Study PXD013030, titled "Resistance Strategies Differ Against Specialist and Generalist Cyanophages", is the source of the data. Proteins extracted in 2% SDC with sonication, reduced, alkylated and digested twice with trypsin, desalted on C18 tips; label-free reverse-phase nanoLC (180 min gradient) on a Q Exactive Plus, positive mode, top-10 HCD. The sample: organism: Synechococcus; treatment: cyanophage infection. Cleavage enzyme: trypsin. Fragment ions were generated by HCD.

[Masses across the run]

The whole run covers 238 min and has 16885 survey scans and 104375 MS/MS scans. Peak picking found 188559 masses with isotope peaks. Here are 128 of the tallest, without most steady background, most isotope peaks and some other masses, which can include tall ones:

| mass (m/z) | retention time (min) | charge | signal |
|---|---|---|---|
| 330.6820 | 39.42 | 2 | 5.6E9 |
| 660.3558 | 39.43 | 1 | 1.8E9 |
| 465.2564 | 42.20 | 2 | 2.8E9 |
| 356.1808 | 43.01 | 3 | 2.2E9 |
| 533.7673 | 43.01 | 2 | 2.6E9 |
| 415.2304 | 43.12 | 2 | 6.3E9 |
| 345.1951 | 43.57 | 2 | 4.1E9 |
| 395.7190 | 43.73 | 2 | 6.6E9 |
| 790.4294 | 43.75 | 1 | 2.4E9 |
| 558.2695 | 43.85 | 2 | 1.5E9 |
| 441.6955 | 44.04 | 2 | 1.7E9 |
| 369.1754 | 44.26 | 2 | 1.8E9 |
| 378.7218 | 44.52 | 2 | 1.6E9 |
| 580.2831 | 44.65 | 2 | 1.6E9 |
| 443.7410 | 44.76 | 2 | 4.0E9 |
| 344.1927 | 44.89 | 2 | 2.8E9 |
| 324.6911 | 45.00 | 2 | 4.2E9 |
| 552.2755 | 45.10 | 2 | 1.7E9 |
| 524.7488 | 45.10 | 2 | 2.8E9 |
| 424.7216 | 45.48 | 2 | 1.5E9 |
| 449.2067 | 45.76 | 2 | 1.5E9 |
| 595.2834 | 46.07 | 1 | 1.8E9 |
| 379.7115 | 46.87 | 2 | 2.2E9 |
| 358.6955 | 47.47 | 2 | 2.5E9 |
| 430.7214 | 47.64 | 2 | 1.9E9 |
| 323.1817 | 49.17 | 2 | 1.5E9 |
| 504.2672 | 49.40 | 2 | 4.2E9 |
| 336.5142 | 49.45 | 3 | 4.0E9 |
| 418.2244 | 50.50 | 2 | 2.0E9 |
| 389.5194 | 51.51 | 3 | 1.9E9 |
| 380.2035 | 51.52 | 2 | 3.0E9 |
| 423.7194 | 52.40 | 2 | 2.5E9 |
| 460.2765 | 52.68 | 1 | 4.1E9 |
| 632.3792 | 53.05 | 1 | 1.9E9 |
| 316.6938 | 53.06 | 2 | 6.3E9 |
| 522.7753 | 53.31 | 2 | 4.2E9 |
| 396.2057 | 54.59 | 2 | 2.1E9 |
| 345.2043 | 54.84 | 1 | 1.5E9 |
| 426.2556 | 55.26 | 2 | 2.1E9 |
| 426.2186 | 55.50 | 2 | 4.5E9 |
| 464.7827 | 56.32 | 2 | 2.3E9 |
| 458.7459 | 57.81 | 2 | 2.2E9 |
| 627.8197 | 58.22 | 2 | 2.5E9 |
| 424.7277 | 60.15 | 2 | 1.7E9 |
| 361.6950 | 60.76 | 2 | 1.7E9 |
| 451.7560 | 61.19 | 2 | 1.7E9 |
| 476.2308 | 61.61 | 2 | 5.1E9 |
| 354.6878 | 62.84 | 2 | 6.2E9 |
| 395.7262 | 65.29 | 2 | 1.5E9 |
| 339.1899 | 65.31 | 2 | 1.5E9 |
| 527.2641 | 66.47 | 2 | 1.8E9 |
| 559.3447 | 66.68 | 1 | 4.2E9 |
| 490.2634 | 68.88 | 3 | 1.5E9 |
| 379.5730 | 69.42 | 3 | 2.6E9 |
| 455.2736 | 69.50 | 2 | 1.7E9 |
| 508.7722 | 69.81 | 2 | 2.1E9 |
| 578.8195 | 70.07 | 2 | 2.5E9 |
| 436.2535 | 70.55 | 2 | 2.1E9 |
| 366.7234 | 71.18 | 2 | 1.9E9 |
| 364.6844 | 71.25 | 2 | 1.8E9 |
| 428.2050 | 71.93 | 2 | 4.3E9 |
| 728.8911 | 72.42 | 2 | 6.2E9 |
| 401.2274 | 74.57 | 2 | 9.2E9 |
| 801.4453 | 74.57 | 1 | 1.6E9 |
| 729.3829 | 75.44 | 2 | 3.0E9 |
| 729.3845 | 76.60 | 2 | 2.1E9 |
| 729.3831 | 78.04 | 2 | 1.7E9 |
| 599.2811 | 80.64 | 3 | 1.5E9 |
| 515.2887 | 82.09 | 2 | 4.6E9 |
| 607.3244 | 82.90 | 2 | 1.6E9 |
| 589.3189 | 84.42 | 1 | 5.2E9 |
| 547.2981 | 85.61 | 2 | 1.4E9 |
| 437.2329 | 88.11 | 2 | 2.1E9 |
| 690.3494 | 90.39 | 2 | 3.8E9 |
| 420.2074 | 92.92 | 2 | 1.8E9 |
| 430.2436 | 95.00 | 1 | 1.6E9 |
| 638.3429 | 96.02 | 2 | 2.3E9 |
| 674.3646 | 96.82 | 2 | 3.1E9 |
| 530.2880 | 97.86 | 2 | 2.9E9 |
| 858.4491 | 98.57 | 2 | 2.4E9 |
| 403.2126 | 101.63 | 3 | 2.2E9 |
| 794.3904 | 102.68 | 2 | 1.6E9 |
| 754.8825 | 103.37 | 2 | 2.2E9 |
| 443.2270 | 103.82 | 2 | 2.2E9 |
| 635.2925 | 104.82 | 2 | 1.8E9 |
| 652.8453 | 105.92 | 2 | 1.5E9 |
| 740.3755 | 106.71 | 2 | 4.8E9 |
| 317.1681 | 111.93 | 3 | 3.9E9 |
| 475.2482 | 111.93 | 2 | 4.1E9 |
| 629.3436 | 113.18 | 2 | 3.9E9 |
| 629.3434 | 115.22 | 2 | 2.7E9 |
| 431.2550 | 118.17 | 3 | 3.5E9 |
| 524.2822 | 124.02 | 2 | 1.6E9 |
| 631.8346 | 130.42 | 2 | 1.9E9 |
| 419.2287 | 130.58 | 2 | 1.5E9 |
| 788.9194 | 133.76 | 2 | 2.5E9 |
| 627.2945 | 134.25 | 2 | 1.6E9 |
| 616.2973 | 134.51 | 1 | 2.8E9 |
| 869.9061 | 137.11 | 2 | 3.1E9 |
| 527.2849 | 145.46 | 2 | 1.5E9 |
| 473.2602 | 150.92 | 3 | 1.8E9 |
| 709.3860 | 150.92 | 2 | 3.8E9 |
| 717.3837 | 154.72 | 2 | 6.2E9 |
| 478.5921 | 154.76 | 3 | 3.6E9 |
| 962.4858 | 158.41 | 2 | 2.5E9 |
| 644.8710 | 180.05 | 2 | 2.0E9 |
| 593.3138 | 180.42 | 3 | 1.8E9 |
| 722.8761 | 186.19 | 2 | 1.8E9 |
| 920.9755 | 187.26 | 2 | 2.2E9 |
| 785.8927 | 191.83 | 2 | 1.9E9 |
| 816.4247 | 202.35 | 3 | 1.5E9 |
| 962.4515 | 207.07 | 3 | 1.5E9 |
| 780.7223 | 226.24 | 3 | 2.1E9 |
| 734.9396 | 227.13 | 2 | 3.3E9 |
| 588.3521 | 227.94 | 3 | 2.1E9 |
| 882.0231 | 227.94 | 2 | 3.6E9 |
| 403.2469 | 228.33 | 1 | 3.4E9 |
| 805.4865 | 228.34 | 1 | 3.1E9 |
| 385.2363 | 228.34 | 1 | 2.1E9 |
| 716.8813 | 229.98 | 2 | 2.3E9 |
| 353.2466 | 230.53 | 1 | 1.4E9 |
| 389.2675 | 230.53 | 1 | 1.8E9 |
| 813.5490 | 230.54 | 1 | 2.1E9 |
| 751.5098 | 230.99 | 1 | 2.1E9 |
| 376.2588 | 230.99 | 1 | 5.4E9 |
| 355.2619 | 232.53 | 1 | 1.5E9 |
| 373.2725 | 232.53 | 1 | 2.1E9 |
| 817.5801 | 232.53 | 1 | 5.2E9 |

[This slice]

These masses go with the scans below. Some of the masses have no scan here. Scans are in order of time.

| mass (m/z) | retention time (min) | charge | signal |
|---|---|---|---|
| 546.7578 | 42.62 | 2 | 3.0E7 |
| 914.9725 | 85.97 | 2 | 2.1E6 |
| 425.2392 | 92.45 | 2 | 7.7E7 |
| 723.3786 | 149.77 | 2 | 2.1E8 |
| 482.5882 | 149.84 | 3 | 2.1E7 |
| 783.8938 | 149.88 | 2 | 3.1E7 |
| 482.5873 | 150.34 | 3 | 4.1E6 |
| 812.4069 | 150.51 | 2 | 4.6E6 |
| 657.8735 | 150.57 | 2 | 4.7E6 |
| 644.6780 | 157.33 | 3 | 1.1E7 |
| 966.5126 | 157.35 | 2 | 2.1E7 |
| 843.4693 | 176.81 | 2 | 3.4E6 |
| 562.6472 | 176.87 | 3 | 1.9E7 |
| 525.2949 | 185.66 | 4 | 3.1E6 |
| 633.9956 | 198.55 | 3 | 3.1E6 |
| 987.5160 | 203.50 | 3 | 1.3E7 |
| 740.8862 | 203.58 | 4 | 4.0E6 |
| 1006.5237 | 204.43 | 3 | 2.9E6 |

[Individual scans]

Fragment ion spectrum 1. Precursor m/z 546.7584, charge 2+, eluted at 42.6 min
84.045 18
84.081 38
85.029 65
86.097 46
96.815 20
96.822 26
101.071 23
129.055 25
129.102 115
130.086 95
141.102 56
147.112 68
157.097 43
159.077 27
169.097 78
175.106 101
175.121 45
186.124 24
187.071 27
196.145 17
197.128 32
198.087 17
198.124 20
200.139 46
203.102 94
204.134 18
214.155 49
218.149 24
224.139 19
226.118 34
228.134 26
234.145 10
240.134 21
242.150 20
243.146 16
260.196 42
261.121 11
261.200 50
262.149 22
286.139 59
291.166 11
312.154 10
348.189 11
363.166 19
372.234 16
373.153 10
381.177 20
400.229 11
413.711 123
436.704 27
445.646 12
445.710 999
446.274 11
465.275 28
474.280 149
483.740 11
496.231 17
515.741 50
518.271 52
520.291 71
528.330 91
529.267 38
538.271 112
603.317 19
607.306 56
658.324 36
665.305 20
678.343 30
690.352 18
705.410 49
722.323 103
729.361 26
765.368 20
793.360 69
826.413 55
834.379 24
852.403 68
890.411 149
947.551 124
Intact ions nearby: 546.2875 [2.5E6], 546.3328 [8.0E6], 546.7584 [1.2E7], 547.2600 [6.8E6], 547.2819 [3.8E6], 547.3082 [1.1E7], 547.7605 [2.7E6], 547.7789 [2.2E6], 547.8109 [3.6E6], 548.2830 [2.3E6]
Peak annotations: 175.106 (a2), 175.121 (y1), 203.102 (b2), 226.118 (internal-PAG), 373.153 (internal-PAGM(+15.99)), 413.711 (y9-CH4SO++), 436.704 (y9-H2O++), 445.710 (y9++), 496.231 (y10++), 518.271 (y5), 658.324 (y7-CH4SO), 665.305 (y6), 722.323 (y7), 729.361 (y8-CH4SO), 793.360 (y8), 826.413 (y9-CH4SO), 890.411 (y9)
Ranked matches:
* TTPAGM(+15.99)SAANR, secure, 99%

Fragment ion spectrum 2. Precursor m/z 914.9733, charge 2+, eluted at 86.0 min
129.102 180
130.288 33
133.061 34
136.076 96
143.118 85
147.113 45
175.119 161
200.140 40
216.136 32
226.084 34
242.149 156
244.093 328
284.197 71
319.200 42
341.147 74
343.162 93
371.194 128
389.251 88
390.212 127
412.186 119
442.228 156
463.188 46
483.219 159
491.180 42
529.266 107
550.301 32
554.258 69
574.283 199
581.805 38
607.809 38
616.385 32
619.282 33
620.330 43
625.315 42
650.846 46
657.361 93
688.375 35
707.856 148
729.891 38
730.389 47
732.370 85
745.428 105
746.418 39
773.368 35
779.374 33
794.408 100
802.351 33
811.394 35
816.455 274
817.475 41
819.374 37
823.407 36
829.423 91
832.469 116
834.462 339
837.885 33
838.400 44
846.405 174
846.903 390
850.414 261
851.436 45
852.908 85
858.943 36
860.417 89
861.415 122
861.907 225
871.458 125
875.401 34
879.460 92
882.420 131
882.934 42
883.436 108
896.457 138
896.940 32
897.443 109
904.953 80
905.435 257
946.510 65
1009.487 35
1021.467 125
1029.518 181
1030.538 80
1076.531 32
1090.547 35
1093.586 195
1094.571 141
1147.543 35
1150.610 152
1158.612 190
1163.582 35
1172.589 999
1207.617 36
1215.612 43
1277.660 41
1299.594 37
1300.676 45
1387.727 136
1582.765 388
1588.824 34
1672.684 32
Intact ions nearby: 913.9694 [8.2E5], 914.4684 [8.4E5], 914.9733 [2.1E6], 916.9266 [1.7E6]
Peak annotations: 175.119 (y1), 242.149 (b2), 343.162 (internal-IND), 371.194 (b3), 390.212 (y3), 442.228 (b4), 529.266 (b5), 619.282 (y5), 650.846 (y11++), 657.361 (b6), 729.891 (y13++), 730.389 (y13++ 13C), 732.370 (y6), 794.408 (y14++), 883.436 (b8), 946.510 (y8), 1172.589 (y10), 1300.676 (y11), 1387.727 (y12)
Ranked matches:
* IQEASKPETIINDTNR, secure, 99%

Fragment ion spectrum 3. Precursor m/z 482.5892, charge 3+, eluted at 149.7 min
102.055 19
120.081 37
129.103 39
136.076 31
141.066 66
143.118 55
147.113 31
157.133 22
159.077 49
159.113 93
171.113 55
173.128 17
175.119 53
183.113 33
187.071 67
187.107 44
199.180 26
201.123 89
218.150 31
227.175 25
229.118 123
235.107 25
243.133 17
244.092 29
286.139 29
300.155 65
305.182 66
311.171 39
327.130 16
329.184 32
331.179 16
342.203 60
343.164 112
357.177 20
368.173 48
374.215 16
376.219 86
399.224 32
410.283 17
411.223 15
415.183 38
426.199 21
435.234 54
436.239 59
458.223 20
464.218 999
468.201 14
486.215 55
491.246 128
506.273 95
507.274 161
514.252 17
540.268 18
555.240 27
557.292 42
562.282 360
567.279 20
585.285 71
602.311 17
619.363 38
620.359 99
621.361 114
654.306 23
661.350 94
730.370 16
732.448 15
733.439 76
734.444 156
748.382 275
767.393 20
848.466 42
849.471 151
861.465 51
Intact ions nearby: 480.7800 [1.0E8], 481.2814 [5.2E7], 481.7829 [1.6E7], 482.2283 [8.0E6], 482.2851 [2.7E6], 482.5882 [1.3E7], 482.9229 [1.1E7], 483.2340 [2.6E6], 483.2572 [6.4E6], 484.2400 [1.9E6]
Peak annotations: 102.055 (imm E), 129.103 (y1-H2O), 147.113 (y1), 159.077 (a2), 187.071 (b2), 201.123 (y2-NH3), 218.150 (y2), 244.092 (b3), 286.139 (internal-DGL), 300.155 (internal-GLE), 305.182 (y3), 329.184 (a4), 331.179 (y7++), 342.203 (internal-LEV), 357.177 (b4), 376.219 (y4), 399.224 (internal-GLEV), 415.183 (internal-DGLE), 458.223 (a5), 486.215 (b5), 491.246 (y5), 557.292 (a6), 562.282 (y6), 567.279 (b6-H2O), 585.285 (b6), 661.350 (y7), 730.370 (y8-H2O), 748.382 (y8), 767.393 (b8-H2O), 861.465 (y9)
Ranked matches:
* ADGLEVLSVADASAK, secure, 99%

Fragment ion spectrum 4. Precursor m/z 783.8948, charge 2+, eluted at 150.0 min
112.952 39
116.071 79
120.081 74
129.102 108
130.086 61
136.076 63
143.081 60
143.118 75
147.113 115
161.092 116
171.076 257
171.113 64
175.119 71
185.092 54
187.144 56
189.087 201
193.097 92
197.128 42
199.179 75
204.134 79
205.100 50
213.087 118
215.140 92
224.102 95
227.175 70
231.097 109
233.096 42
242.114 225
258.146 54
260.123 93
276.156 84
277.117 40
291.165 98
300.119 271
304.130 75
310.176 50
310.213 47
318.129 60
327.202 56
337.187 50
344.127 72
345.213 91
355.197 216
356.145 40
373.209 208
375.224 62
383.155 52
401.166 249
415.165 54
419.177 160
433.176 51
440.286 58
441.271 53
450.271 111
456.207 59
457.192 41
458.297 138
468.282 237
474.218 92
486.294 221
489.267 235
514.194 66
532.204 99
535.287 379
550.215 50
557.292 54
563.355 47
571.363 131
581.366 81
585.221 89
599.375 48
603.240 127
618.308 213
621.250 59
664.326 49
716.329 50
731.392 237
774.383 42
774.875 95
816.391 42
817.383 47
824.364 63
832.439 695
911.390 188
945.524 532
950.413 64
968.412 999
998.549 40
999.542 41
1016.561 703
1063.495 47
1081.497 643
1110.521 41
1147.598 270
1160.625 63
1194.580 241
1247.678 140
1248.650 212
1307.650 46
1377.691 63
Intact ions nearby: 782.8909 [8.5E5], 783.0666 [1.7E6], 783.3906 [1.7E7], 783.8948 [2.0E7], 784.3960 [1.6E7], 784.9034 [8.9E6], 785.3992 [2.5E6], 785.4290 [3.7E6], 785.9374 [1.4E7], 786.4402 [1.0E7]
Peak annotations: 120.081 (imm F), 129.102 (y1-H2O), 130.086 (y1-NH3), 147.113 (y1), 204.134 (y2), 242.114 (b3-H2O), 258.146 (internal-IGS), 260.123 (b3), 291.165 (y3), 345.213 (a4), 355.197 (b4-H2O), 373.209 (b4), 458.297 (a5), 468.282 (b5-H2O), 486.294 (b5), 535.287 (y5), 581.366 (b6-H2O), 599.375 (b6), 664.326 (y6), 824.364 (y7), 911.390 (y8), 950.413 (y9-H2O), 968.412 (y9), 1063.495 (y10-H2O), 1081.497 (y10), 1194.580 (y11), 1307.650 (y12)
Ranked matches:
* GTTLLIGSC(+57.02)EPFSGK, secure, 99%
Likely also present: STETMALTLENVEK, charge 2, m/z 783.39; its peaks: 189.087 (b2), 276.156 (y2), 318.129 (b3), 375.224 (y3), 419.177 (b4), 489.267 (y4), 550.215 (b5), 618.308 (y5), 621.250 (b6), 731.392 (y6), 832.439 (y7), 945.524 (y8), 1016.561 (y9), 1147.598 (y10), 1248.650 (y11), 1377.691 (y12)

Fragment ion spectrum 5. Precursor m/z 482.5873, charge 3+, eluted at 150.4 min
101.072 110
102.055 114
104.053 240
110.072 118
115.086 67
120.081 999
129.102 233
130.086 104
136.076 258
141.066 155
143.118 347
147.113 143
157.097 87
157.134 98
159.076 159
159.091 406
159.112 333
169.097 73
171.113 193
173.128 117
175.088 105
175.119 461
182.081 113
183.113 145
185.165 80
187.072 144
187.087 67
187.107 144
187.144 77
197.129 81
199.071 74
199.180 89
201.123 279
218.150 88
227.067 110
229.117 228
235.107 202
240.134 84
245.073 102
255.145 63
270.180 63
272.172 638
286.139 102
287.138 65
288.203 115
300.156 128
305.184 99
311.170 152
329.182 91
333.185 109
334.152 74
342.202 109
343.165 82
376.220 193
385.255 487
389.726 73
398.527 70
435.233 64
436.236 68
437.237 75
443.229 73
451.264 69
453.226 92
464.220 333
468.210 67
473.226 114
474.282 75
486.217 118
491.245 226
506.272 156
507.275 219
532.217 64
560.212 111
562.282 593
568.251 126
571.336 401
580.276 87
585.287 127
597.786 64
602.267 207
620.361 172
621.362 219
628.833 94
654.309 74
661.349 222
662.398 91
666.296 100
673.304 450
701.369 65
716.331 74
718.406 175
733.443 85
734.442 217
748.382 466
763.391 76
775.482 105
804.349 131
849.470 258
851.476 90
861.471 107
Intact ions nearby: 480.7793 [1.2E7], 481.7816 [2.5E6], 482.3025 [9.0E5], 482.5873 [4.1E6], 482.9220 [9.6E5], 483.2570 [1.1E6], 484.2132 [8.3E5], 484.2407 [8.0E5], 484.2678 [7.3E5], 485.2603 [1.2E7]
The same precursor as scan 3. The peaks in common include scan 3's y2, y3, y4, y5, y6, y7, y8 and y9.
Peak annotations: 102.055 (imm E), 129.102 (y1-H2O), 130.086 (y1-NH3), 147.113 (y1), 159.076 (a2), 187.072 (b2), 201.123 (y2-NH3), 218.150 (y2), 305.184 (y3), 376.220 (y4), 468.210 (b5-H2O), 486.217 (b5), 491.245 (y5), 562.282 (y6), 585.287 (b6), 661.349 (y7), 748.382 (y8), 861.471 (y9)
Ranked matches:
* ADGLEVLSVADASAK, secure, 99%

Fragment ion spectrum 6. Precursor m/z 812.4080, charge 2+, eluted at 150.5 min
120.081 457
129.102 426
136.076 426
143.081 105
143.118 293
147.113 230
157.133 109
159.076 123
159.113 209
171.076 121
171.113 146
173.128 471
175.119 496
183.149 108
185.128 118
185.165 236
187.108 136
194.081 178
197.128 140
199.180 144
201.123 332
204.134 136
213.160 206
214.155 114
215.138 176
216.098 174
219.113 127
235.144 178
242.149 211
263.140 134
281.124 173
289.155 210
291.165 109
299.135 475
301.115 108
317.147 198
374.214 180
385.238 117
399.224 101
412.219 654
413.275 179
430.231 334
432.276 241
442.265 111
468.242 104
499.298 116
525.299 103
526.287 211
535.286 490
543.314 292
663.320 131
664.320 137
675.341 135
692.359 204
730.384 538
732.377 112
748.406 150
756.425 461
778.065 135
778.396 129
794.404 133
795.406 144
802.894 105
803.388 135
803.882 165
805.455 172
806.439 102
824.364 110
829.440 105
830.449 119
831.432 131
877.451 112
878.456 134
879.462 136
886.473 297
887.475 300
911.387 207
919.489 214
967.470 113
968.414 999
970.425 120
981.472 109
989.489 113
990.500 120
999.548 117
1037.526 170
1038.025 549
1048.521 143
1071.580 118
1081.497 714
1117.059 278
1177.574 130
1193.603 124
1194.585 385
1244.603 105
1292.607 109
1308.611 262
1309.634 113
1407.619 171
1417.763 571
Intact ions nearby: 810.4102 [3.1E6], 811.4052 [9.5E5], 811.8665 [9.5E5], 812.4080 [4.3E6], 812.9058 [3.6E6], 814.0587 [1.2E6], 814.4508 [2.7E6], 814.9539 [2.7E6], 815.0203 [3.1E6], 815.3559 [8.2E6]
Relative to scan 4, this peptide measures about 57.03 Da heavier. Shared peaks include scan 4's y2, y3, y5, y7, y8, y9, y10 and y11. Moved by the same mass: that scan's b3 to 317.147, b4 to 430.231, b5 to 543.314.
Peak annotations: 120.081 (imm F), 129.102 (y1-H2O), 147.113 (y1), 187.108 (y2-NH3), 204.134 (y2), 216.098 (b2), 291.165 (y3), 299.135 (b3-H2O), 317.147 (b3), 412.219 (b4-H2O), 430.231 (b4), 525.299 (b5-H2O), 535.286 (y5), 543.314 (b5), 824.364 (y7), 911.387 (y8), 968.414 (y9), 1081.497 (y10), 1194.585 (y11)
Ranked matches:
* (+57.02)-GTTLLIGSC(+57.02)EPFSGK, uncertain, 50%
* other, uncertain, 50%

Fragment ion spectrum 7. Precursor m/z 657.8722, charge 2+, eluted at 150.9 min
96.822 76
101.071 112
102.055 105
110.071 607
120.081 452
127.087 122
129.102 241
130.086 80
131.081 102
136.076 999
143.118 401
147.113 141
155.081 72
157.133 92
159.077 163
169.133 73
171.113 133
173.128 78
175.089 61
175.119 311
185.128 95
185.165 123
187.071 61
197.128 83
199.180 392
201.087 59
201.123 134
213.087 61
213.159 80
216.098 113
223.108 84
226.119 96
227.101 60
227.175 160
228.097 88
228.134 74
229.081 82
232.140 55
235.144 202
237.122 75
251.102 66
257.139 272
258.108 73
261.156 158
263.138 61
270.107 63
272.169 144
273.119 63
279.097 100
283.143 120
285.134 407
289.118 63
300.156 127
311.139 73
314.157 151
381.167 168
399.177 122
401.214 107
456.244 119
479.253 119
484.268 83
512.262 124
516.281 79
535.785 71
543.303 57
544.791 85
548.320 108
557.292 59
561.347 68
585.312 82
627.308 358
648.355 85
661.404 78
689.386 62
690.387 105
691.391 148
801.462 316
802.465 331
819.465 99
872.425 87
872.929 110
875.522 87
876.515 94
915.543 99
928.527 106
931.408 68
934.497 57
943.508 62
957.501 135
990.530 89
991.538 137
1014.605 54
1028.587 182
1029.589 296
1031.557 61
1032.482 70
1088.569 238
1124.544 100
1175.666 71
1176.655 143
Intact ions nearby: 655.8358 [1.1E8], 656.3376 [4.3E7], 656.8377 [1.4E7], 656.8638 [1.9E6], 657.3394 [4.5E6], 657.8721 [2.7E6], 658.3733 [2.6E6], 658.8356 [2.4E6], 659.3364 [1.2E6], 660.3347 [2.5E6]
Peak annotations: 136.076 (imm Y), 175.119 (y1), 199.180 (a2), 227.175 (b2), 270.107 (internal-GPD), 272.169 (y2), 516.281 (y9++), 535.785 (y10-H2O++), 544.791 (y10++), 548.320 (y4), 661.404 (y5), 801.462 (y7-H2O), 819.465 (y7), 934.497 (y8), 1031.557 (y9), 1088.569 (y10)
Ranked matches:
* IIGPDGTIYLPR, secure, 99%

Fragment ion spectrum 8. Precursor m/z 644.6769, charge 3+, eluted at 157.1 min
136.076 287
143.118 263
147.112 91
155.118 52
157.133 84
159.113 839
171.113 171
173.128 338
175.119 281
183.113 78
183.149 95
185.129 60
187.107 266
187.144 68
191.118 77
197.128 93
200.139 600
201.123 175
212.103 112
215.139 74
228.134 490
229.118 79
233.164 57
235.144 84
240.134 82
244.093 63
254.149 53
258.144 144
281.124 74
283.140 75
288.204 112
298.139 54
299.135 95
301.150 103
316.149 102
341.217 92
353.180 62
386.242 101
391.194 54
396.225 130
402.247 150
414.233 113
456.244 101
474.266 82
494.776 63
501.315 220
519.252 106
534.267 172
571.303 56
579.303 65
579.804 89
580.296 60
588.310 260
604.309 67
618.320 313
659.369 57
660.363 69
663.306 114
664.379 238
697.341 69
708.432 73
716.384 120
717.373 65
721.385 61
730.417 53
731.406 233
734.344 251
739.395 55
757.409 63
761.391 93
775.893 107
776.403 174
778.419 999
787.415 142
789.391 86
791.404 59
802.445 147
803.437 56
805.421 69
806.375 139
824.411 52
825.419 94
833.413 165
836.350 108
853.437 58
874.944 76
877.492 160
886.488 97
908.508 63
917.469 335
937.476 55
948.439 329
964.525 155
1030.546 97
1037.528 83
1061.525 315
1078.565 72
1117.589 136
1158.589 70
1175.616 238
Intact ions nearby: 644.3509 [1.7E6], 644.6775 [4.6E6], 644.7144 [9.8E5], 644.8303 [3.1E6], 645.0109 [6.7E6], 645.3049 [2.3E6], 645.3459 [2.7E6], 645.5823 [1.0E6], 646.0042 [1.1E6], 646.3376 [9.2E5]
Peak annotations: 136.076 (imm Y), 159.113 (a2), 175.119 (y1), 187.107 (b2), 228.134 (internal-GGI), 281.124 (internal-PNS-H2O), 283.140 (b4-H2O), 288.204 (y2), 299.135 (internal-PNS), 301.150 (b4), 341.217 (internal-GGII), 386.242 (a5), 396.225 (b5-H2O), 402.247 (y3), 414.233 (b5), 501.315 (y4), 579.303 (y10-H2O++), 579.804 (y10-NH3++), 588.310 (y10++), 664.379 (y5), 739.395 (b8-H2O), 757.409 (b8), 761.391 (y6-NH3), 778.419 (y6), 877.492 (y7), 964.525 (y8), 1037.528 (b11-H2O), 1078.565 (y9), 1158.589 (y10-NH3), 1175.616 (y10)
Ranked matches:
* SVGGIITEPNSVNYVNLR, secure, 99%

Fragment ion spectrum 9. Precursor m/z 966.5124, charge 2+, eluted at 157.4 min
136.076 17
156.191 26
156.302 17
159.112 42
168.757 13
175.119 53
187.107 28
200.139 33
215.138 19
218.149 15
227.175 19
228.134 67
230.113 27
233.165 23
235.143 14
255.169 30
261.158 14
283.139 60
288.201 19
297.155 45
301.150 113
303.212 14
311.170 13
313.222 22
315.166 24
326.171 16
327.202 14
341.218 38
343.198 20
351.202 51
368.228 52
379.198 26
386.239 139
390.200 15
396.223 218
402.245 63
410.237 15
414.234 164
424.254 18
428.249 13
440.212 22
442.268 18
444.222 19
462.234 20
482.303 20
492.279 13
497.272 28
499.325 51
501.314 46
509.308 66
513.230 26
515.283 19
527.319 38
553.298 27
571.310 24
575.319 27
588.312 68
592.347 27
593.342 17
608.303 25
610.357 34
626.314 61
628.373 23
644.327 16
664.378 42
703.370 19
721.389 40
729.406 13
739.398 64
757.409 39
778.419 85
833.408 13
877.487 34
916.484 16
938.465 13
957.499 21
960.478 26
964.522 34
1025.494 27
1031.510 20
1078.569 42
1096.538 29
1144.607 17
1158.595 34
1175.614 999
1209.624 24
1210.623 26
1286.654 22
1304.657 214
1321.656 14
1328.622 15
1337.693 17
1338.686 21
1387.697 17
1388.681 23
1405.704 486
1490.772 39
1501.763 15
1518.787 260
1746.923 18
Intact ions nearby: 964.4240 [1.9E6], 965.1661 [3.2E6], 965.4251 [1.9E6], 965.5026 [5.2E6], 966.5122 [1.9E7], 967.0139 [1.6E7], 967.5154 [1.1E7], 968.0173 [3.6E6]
The same neutral mass as scan 8, at another charge and at about the same time. Shared peaks include scan 8's y4, y5, y6, y7, y8, y9, y10 and y10++.
Peak annotations: 136.076 (imm Y), 159.112 (a2), 175.119 (y1), 187.107 (b2), 200.139 (internal-NL-CO), 215.138 (internal-IT), 227.175 (internal-II), 228.134 (internal-NL), 283.139 (b4-H2O), 288.201 (y2), 301.150 (b4), 327.202 (internal-VNL), 341.218 (internal-GGII), 386.239 (a5), 396.223 (b5-H2O), 402.245 (y3), 414.234 (b5), 499.325 (a6), 501.314 (y4), 509.308 (b6-H2O), 527.319 (b6), 588.312 (y10++), 610.357 (b7-H2O), 664.378 (y5), 739.398 (b8-H2O), 757.409 (b8), 778.419 (y6), 877.487 (y7), 957.499 (precursor-H2O++), 964.522 (y8), 1078.569 (y9), 1158.595 (y10-NH3), 1175.614 (y10), 1286.654 (y11-H2O), 1304.657 (y11), 1387.697 (y12-H2O), 1388.681 (y12-NH3), 1405.704 (y12), 1501.763 (y13-NH3), 1518.787 (y13)
Ranked matches:
* SVGGIITEPNSVNYVNLR, secure, 99%

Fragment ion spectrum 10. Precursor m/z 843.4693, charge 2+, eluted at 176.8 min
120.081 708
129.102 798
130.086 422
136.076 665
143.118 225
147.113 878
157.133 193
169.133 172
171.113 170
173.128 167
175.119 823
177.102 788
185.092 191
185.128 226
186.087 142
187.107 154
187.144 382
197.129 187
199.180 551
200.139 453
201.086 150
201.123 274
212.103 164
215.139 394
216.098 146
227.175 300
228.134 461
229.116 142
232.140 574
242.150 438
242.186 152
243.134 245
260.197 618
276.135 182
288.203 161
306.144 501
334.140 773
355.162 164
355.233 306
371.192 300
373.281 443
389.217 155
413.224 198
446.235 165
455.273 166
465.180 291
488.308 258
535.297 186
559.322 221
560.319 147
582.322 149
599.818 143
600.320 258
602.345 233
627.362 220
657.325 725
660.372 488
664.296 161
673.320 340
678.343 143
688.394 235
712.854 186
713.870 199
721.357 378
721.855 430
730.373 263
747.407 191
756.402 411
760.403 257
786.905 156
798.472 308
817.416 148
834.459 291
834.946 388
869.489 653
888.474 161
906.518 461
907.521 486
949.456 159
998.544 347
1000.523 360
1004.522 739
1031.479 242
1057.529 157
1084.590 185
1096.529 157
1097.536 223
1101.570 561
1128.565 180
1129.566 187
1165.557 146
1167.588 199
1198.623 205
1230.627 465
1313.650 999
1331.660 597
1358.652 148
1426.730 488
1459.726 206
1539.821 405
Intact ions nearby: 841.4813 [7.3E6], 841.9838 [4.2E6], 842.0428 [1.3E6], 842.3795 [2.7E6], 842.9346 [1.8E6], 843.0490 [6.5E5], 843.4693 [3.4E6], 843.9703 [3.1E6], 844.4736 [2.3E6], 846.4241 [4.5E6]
Peak annotations: 120.081 (imm F), 129.102 (y1-H2O), 130.086 (y1-NH3), 147.113 (y1), 157.133 (a2), 185.128 (b2), 242.186 (y2-H2O), 260.197 (y2), 371.192 (internal-VAEA), 373.281 (y3), 455.273 (b4), 488.308 (y4), 535.297 (b10++), 599.818 (b11++), 600.320 (y5-NH3), 602.345 (b5), 657.325 (b12++), 688.394 (y6), 713.870 (b13++), 798.472 (b7), 834.459 (precursor-H2O++), 834.946 (precursor-NH3++), 869.489 (b8), 888.474 (y8), 998.544 (b9), 1084.590 (y10), 1198.623 (b11), 1313.650 (b12), 1426.730 (b13), 1539.821 (b14)
Ranked matches:
* AINRFPVAEAEDLLK, probable, 90%

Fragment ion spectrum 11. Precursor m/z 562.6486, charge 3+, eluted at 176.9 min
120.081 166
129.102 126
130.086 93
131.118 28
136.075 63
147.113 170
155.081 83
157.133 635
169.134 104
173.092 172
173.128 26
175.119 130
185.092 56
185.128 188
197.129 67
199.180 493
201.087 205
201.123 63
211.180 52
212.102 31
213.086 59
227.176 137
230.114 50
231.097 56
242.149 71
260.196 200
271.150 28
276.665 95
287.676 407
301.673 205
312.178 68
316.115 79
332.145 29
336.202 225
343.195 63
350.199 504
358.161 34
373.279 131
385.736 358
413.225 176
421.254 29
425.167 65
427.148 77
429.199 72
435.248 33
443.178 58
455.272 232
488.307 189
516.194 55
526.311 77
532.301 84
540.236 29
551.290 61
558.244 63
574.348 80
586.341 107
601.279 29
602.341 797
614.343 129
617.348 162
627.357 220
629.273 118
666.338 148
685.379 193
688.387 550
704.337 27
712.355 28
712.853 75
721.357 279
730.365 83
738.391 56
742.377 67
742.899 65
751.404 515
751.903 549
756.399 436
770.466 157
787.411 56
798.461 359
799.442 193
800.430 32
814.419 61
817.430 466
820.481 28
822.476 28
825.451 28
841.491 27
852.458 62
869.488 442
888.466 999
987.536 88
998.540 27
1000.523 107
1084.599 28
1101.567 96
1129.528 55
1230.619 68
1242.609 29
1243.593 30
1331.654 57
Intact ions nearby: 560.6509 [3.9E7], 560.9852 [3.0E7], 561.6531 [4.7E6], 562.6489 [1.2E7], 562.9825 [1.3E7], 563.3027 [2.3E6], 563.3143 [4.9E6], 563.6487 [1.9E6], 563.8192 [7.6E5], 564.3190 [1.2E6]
The same neutral mass as scan 10, at another charge and at about the same time. Recurring here: scan 10's b7, b9, y1, y2, y3, y4, y6 and y8.
Peak annotations: 120.081 (imm F), 129.102 (y1-H2O), 130.086 (y1-NH3), 147.113 (y1), 157.133 (a2), 169.134 (internal-PV-CO), 173.092 (internal-AE-CO), 185.128 (b2), 197.129 (internal-PV), 201.087 (internal-AE), 260.196 (y2), 271.150 (internal-NR), 301.673 (b5++), 316.115 (internal-AED), 350.199 (b6++), 358.161 (internal-EDL), 373.279 (y3), 429.199 (internal-AEDL), 435.248 (b8++), 455.272 (b4), 488.307 (y4), 574.348 (a5), 602.341 (b5), 617.348 (y5), 685.379 (y12-H2O++), 688.387 (y6), 751.404 (y13++), 751.903 (y13++ 13C), 770.466 (a7), 798.461 (b7), 817.430 (y7), 888.466 (y8), 987.536 (y9), 998.540 (b9)
Ranked matches:
* AINRFPVAEAEDLLK, probable, 90%
Likely also present: ILQTETMIETLTHR, charge 3, m/z 562.64; its peaks: 175.119 (y1), 227.176 (b2), 312.178 (y2), 413.225 (y3), 526.311 (y4), 627.357 (y5), 756.399 (y6), 869.488 (y7), 1000.523 (y8), 1101.567 (y9), 1230.619 (y10), 1331.654 (y11)

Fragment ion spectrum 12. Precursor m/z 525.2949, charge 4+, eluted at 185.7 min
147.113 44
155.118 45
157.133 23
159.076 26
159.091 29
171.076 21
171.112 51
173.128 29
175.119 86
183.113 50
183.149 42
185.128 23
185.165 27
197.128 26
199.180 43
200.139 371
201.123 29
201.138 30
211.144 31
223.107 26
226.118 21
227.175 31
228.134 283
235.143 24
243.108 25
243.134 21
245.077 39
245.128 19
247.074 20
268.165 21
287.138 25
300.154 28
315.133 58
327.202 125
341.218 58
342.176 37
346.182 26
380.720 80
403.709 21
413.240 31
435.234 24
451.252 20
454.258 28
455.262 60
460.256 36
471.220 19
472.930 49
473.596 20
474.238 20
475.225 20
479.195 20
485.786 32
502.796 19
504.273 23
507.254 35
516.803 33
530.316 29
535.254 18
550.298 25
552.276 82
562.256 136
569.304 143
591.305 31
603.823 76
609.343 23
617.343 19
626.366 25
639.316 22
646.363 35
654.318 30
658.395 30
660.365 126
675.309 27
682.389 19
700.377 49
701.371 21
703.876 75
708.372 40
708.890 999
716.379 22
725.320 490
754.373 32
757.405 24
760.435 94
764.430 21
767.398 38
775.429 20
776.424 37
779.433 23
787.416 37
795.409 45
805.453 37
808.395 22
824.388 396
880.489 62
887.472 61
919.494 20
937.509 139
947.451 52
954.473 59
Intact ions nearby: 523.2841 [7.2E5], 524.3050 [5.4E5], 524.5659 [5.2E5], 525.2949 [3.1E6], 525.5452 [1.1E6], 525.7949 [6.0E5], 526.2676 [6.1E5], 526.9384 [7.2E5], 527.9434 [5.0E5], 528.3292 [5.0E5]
Peak annotations: 171.112 (internal-GI), 173.128 (internal-IS-CO), 175.119 (y1), 183.113 (internal-IS-H2O), 183.149 (internal-LP-CO), 199.180 (internal-LI-CO), 200.139 (a2), 201.123 (internal-IS), 211.144 (internal-LP), 227.175 (internal-LI), 228.134 (b2), 268.165 (internal-PGI), 341.218 (b3), 342.176 (internal-INN), 435.234 (y8-H2O++), 455.262 (b4), 472.930 (y12+++), 552.276 (b5-NH3), 569.304 (b5), 603.823 (y10++), 646.363 (b11-NH3++), 660.365 (y11++), 682.389 (b6), 700.377 (y12-NH3++), 708.890 (y12++), 716.379 (y6-NH3), 887.472 (y8)
Ranked matches:
* (+57.02)-GLINNLPLYRPGISPNFR, favoured, 70%
* other, outside chance, 30%

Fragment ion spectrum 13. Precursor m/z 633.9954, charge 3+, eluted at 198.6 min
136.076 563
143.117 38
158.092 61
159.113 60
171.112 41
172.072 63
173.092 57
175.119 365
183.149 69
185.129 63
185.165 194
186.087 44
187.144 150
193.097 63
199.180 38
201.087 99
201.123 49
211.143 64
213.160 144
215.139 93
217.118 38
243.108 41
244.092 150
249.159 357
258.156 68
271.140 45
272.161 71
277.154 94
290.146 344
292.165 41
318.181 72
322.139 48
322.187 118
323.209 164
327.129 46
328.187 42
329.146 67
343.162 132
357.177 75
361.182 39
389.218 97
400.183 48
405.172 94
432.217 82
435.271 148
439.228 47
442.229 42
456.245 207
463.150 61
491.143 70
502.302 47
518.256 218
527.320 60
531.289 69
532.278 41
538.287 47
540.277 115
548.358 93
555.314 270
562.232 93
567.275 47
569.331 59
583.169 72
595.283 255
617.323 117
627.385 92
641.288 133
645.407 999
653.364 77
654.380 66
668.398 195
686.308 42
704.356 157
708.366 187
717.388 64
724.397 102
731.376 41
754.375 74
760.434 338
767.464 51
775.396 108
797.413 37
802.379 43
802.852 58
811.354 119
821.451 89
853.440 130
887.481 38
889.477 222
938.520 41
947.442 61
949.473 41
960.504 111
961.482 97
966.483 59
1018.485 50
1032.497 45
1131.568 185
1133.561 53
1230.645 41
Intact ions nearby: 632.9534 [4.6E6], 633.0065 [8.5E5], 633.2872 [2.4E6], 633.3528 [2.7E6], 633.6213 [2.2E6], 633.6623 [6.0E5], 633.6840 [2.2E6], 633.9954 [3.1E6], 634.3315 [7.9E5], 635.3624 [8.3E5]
Peak annotations: 136.076 (imm Y), 158.092 (y1-NH3), 173.092 (a2), 175.119 (y1), 201.087 (b2), 290.146 (y2), 329.146 (b3), 361.182 (y3), 400.183 (b4), 432.217 (y4), 567.275 (internal-PAPTAE), 595.283 (y5), 708.366 (y6), 821.451 (y7)
Ranked matches:
* AEQAPAPTAELLLYAADR, secure, 99%

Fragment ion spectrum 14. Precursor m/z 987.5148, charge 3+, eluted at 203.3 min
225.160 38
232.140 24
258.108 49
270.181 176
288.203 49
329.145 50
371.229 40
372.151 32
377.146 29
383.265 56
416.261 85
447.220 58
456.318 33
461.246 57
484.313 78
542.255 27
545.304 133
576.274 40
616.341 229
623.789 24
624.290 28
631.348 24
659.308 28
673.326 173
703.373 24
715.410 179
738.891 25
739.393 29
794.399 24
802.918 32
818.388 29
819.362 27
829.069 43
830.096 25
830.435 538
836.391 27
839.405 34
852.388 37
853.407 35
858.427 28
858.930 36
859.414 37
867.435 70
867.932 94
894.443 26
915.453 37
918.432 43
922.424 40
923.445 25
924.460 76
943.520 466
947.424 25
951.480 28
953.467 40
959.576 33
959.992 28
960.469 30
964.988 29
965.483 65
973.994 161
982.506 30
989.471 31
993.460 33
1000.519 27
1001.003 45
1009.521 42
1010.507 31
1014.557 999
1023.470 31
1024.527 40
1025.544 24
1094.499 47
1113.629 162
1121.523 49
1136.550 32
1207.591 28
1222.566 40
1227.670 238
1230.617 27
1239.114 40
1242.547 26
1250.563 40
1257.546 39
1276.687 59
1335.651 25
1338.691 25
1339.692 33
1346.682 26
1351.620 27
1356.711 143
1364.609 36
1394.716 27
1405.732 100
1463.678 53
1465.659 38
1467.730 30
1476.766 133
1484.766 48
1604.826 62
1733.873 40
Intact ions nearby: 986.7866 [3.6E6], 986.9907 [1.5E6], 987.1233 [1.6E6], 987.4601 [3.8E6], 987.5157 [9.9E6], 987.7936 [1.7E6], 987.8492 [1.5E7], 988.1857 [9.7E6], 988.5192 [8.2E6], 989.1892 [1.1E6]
Peak annotations: 258.108 (internal-QE), 270.181 (b3), 288.203 (y2), 329.145 (internal-EAQ), 372.151 (internal-QEN), 383.265 (b4), 416.261 (y3), 456.318 (a5), 484.313 (b5), 545.304 (y4), 616.341 (y5), 703.373 (b14++), 715.410 (y6), 738.891 (b15++), 739.393 (b15++ 13C), 794.399 (b16-NH3++), 802.918 (b16++), 830.435 (y7), 858.427 (b17-H2O++), 858.930 (b17-NH3++), 867.435 (b17++), 867.932 (b17++ 13C), 915.453 (b18-H2O++), 924.460 (b18++), 943.520 (y8), 959.576 (b10), 964.988 (b19-H2O++), 965.483 (b19-NH3++), 973.994 (b19++), 1001.003 (b20-NH3++), 1009.521 (b20++), 1014.557 (y9), 1113.629 (y10), 1227.670 (y11), 1239.114 (y23++), 1276.687 (b13), 1338.691 (y12-H2O), 1339.692 (y12-NH3), 1356.711 (y12), 1405.732 (b14), 1467.730 (y13-NH3), 1476.766 (b15), 1484.766 (y13), 1604.826 (b16), 1733.873 (b17)
Ranked matches:
* GLVLTPHLGASTEEAQENVAIDVAEQIR, secure, 99%

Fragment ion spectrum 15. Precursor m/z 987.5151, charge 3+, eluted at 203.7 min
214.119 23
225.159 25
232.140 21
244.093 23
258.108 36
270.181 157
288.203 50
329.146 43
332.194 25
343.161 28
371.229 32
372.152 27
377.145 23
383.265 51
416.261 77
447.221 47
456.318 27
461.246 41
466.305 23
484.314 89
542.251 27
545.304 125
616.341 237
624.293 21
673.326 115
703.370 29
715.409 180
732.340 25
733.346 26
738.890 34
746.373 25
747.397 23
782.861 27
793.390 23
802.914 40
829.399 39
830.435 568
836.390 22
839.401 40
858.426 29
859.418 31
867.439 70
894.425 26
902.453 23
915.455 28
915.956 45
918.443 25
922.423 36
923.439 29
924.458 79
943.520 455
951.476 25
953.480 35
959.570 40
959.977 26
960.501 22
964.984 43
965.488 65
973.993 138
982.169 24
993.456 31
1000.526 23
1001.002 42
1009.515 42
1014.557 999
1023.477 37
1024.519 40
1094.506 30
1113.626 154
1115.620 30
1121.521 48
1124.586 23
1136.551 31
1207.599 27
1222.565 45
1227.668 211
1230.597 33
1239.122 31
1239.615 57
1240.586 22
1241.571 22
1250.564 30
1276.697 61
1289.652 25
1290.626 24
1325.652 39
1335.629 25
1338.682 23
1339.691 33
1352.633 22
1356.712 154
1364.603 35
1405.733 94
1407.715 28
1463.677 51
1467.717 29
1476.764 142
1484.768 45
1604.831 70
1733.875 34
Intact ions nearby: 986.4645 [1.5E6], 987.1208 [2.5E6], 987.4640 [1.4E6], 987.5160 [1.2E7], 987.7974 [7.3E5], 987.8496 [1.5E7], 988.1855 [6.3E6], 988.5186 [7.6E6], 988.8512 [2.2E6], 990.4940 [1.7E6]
The same precursor as scan 14 and at about the same time. The peaks in common include scan 14's y7, y8, y9, y10, y11, y12, y13 and y23++.
Peak annotations: 214.119 (internal-NV), 244.093 (internal-EN), 258.108 (internal-QE), 270.181 (b3), 288.203 (y2), 329.146 (internal-EAQ), 343.161 (internal-ENV), 372.152 (internal-QEN), 383.265 (b4), 416.261 (y3), 456.318 (a5), 466.305 (b5-H2O), 484.314 (b5), 545.304 (y4), 616.341 (y5), 703.370 (b14++), 715.409 (y6), 738.890 (b15++), 802.914 (b16++), 830.435 (y7), 858.426 (b17-H2O++), 867.439 (b17++), 915.455 (b18-H2O++), 915.956 (b18-H2O++ 13C), 924.458 (b18++), 943.520 (y8), 959.570 (b10), 964.984 (b19-H2O++), 965.488 (b19-NH3++), 973.993 (b19++), 1001.002 (b20-NH3++), 1009.515 (b20++), 1014.557 (y9), 1113.626 (y10), 1227.668 (y11), 1230.597 (y23-NH3++), 1239.122 (y23++), 1239.615 (y23++ 13C), 1276.697 (b13), 1339.691 (y12-NH3), 1356.712 (y12), 1405.733 (b14), 1476.764 (b15), 1484.768 (y13), 1604.831 (b16), 1733.875 (b17)
Ranked matches:
* GLVLTPHLGASTEEAQENVAIDVAEQIR, secure, 99%

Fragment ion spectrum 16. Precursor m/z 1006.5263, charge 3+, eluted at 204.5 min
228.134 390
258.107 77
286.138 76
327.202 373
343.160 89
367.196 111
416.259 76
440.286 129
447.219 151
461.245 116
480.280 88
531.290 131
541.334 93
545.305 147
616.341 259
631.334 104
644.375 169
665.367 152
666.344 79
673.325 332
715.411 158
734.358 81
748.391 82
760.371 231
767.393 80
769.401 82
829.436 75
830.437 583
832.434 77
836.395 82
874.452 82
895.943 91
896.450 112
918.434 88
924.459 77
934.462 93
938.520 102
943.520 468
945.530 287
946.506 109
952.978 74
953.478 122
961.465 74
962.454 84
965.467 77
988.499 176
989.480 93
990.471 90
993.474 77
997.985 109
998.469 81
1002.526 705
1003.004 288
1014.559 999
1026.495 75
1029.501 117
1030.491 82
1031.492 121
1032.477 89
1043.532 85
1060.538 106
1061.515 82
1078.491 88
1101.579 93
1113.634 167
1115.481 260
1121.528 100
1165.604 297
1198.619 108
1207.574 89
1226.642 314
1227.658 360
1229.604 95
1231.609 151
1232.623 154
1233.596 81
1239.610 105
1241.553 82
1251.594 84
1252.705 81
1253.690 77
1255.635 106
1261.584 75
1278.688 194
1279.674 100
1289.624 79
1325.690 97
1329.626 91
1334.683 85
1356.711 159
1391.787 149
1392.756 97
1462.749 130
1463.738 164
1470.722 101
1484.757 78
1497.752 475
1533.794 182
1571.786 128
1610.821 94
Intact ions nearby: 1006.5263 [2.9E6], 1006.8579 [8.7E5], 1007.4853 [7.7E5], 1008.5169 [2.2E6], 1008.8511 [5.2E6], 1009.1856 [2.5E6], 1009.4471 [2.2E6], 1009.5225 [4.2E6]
Against scan 15, this peptide measures about 57.03 Da heavier. Shared peaks include that scan's y6, y7, y8, y9, y10, y11, y12 and y13. Shifted by that mass, divided by the ion's charge: that scan's b5 to 541.334, b14 to 1462.749, b15 to 1533.794, b15++ to 767.393, b17++ to 895.943.
Peak annotations: 228.134 (b2), 286.138 (internal-DVA), 327.202 (b3), 343.160 (internal-ENV), 416.259 (y3), 440.286 (b4), 541.334 (b5), 545.305 (y4), 616.341 (y5), 715.411 (y6), 767.393 (b15++), 769.401 (y14-H2O++), 830.437 (y7), 895.943 (b17++), 896.450 (b17++ 13C), 943.520 (y8), 952.978 (b18++), 953.478 (b18++ 13C), 1014.559 (y9), 1029.501 (b20-NH3++), 1113.634 (y10), 1227.658 (y11), 1289.624 (y24++), 1356.711 (y12), 1462.749 (b14), 1484.757 (y13), 1533.794 (b15)
Ranked matches:
* (+57.02)-GLVLTPHLGASTEEAQENVAIDVAEQIR, favoured, 70%
* other, outside chance, 30%

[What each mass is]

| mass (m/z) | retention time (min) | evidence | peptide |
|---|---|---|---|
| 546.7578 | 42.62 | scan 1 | TTPAGM(+15.99)SAANR |
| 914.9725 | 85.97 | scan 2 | IQEASKPETIINDTNR |
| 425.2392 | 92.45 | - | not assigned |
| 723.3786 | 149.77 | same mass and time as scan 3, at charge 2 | ADGLEVLSVADASAK |
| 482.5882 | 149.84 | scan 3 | ADGLEVLSVADASAK |
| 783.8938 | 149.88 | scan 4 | GTTLLIGSC(+57.02)EPFSGK |
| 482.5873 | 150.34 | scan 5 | ADGLEVLSVADASAK |
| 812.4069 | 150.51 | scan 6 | (+57.02)-GTTLLIGSC(+57.02)EPFSGK (uncertain) |
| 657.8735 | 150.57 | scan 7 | IIGPDGTIYLPR |
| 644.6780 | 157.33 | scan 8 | SVGGIITEPNSVNYVNLR |
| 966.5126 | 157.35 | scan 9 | SVGGIITEPNSVNYVNLR |
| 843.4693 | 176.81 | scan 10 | AINRFPVAEAEDLLK |
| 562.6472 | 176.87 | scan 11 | AINRFPVAEAEDLLK |
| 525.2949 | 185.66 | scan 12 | (+57.02)-GLINNLPLYRPGISPNFR (uncertain) |
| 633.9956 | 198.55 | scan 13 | AEQAPAPTAELLLYAADR |
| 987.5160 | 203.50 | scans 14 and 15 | GLVLTPHLGASTEEAQENVAIDVAEQIR |
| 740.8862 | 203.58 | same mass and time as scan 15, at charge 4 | GLVLTPHLGASTEEAQENVAIDVAEQIR |
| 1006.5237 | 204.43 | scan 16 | (+57.02)-GLVLTPHLGASTEEAQENVAIDVAEQIR (uncertain) |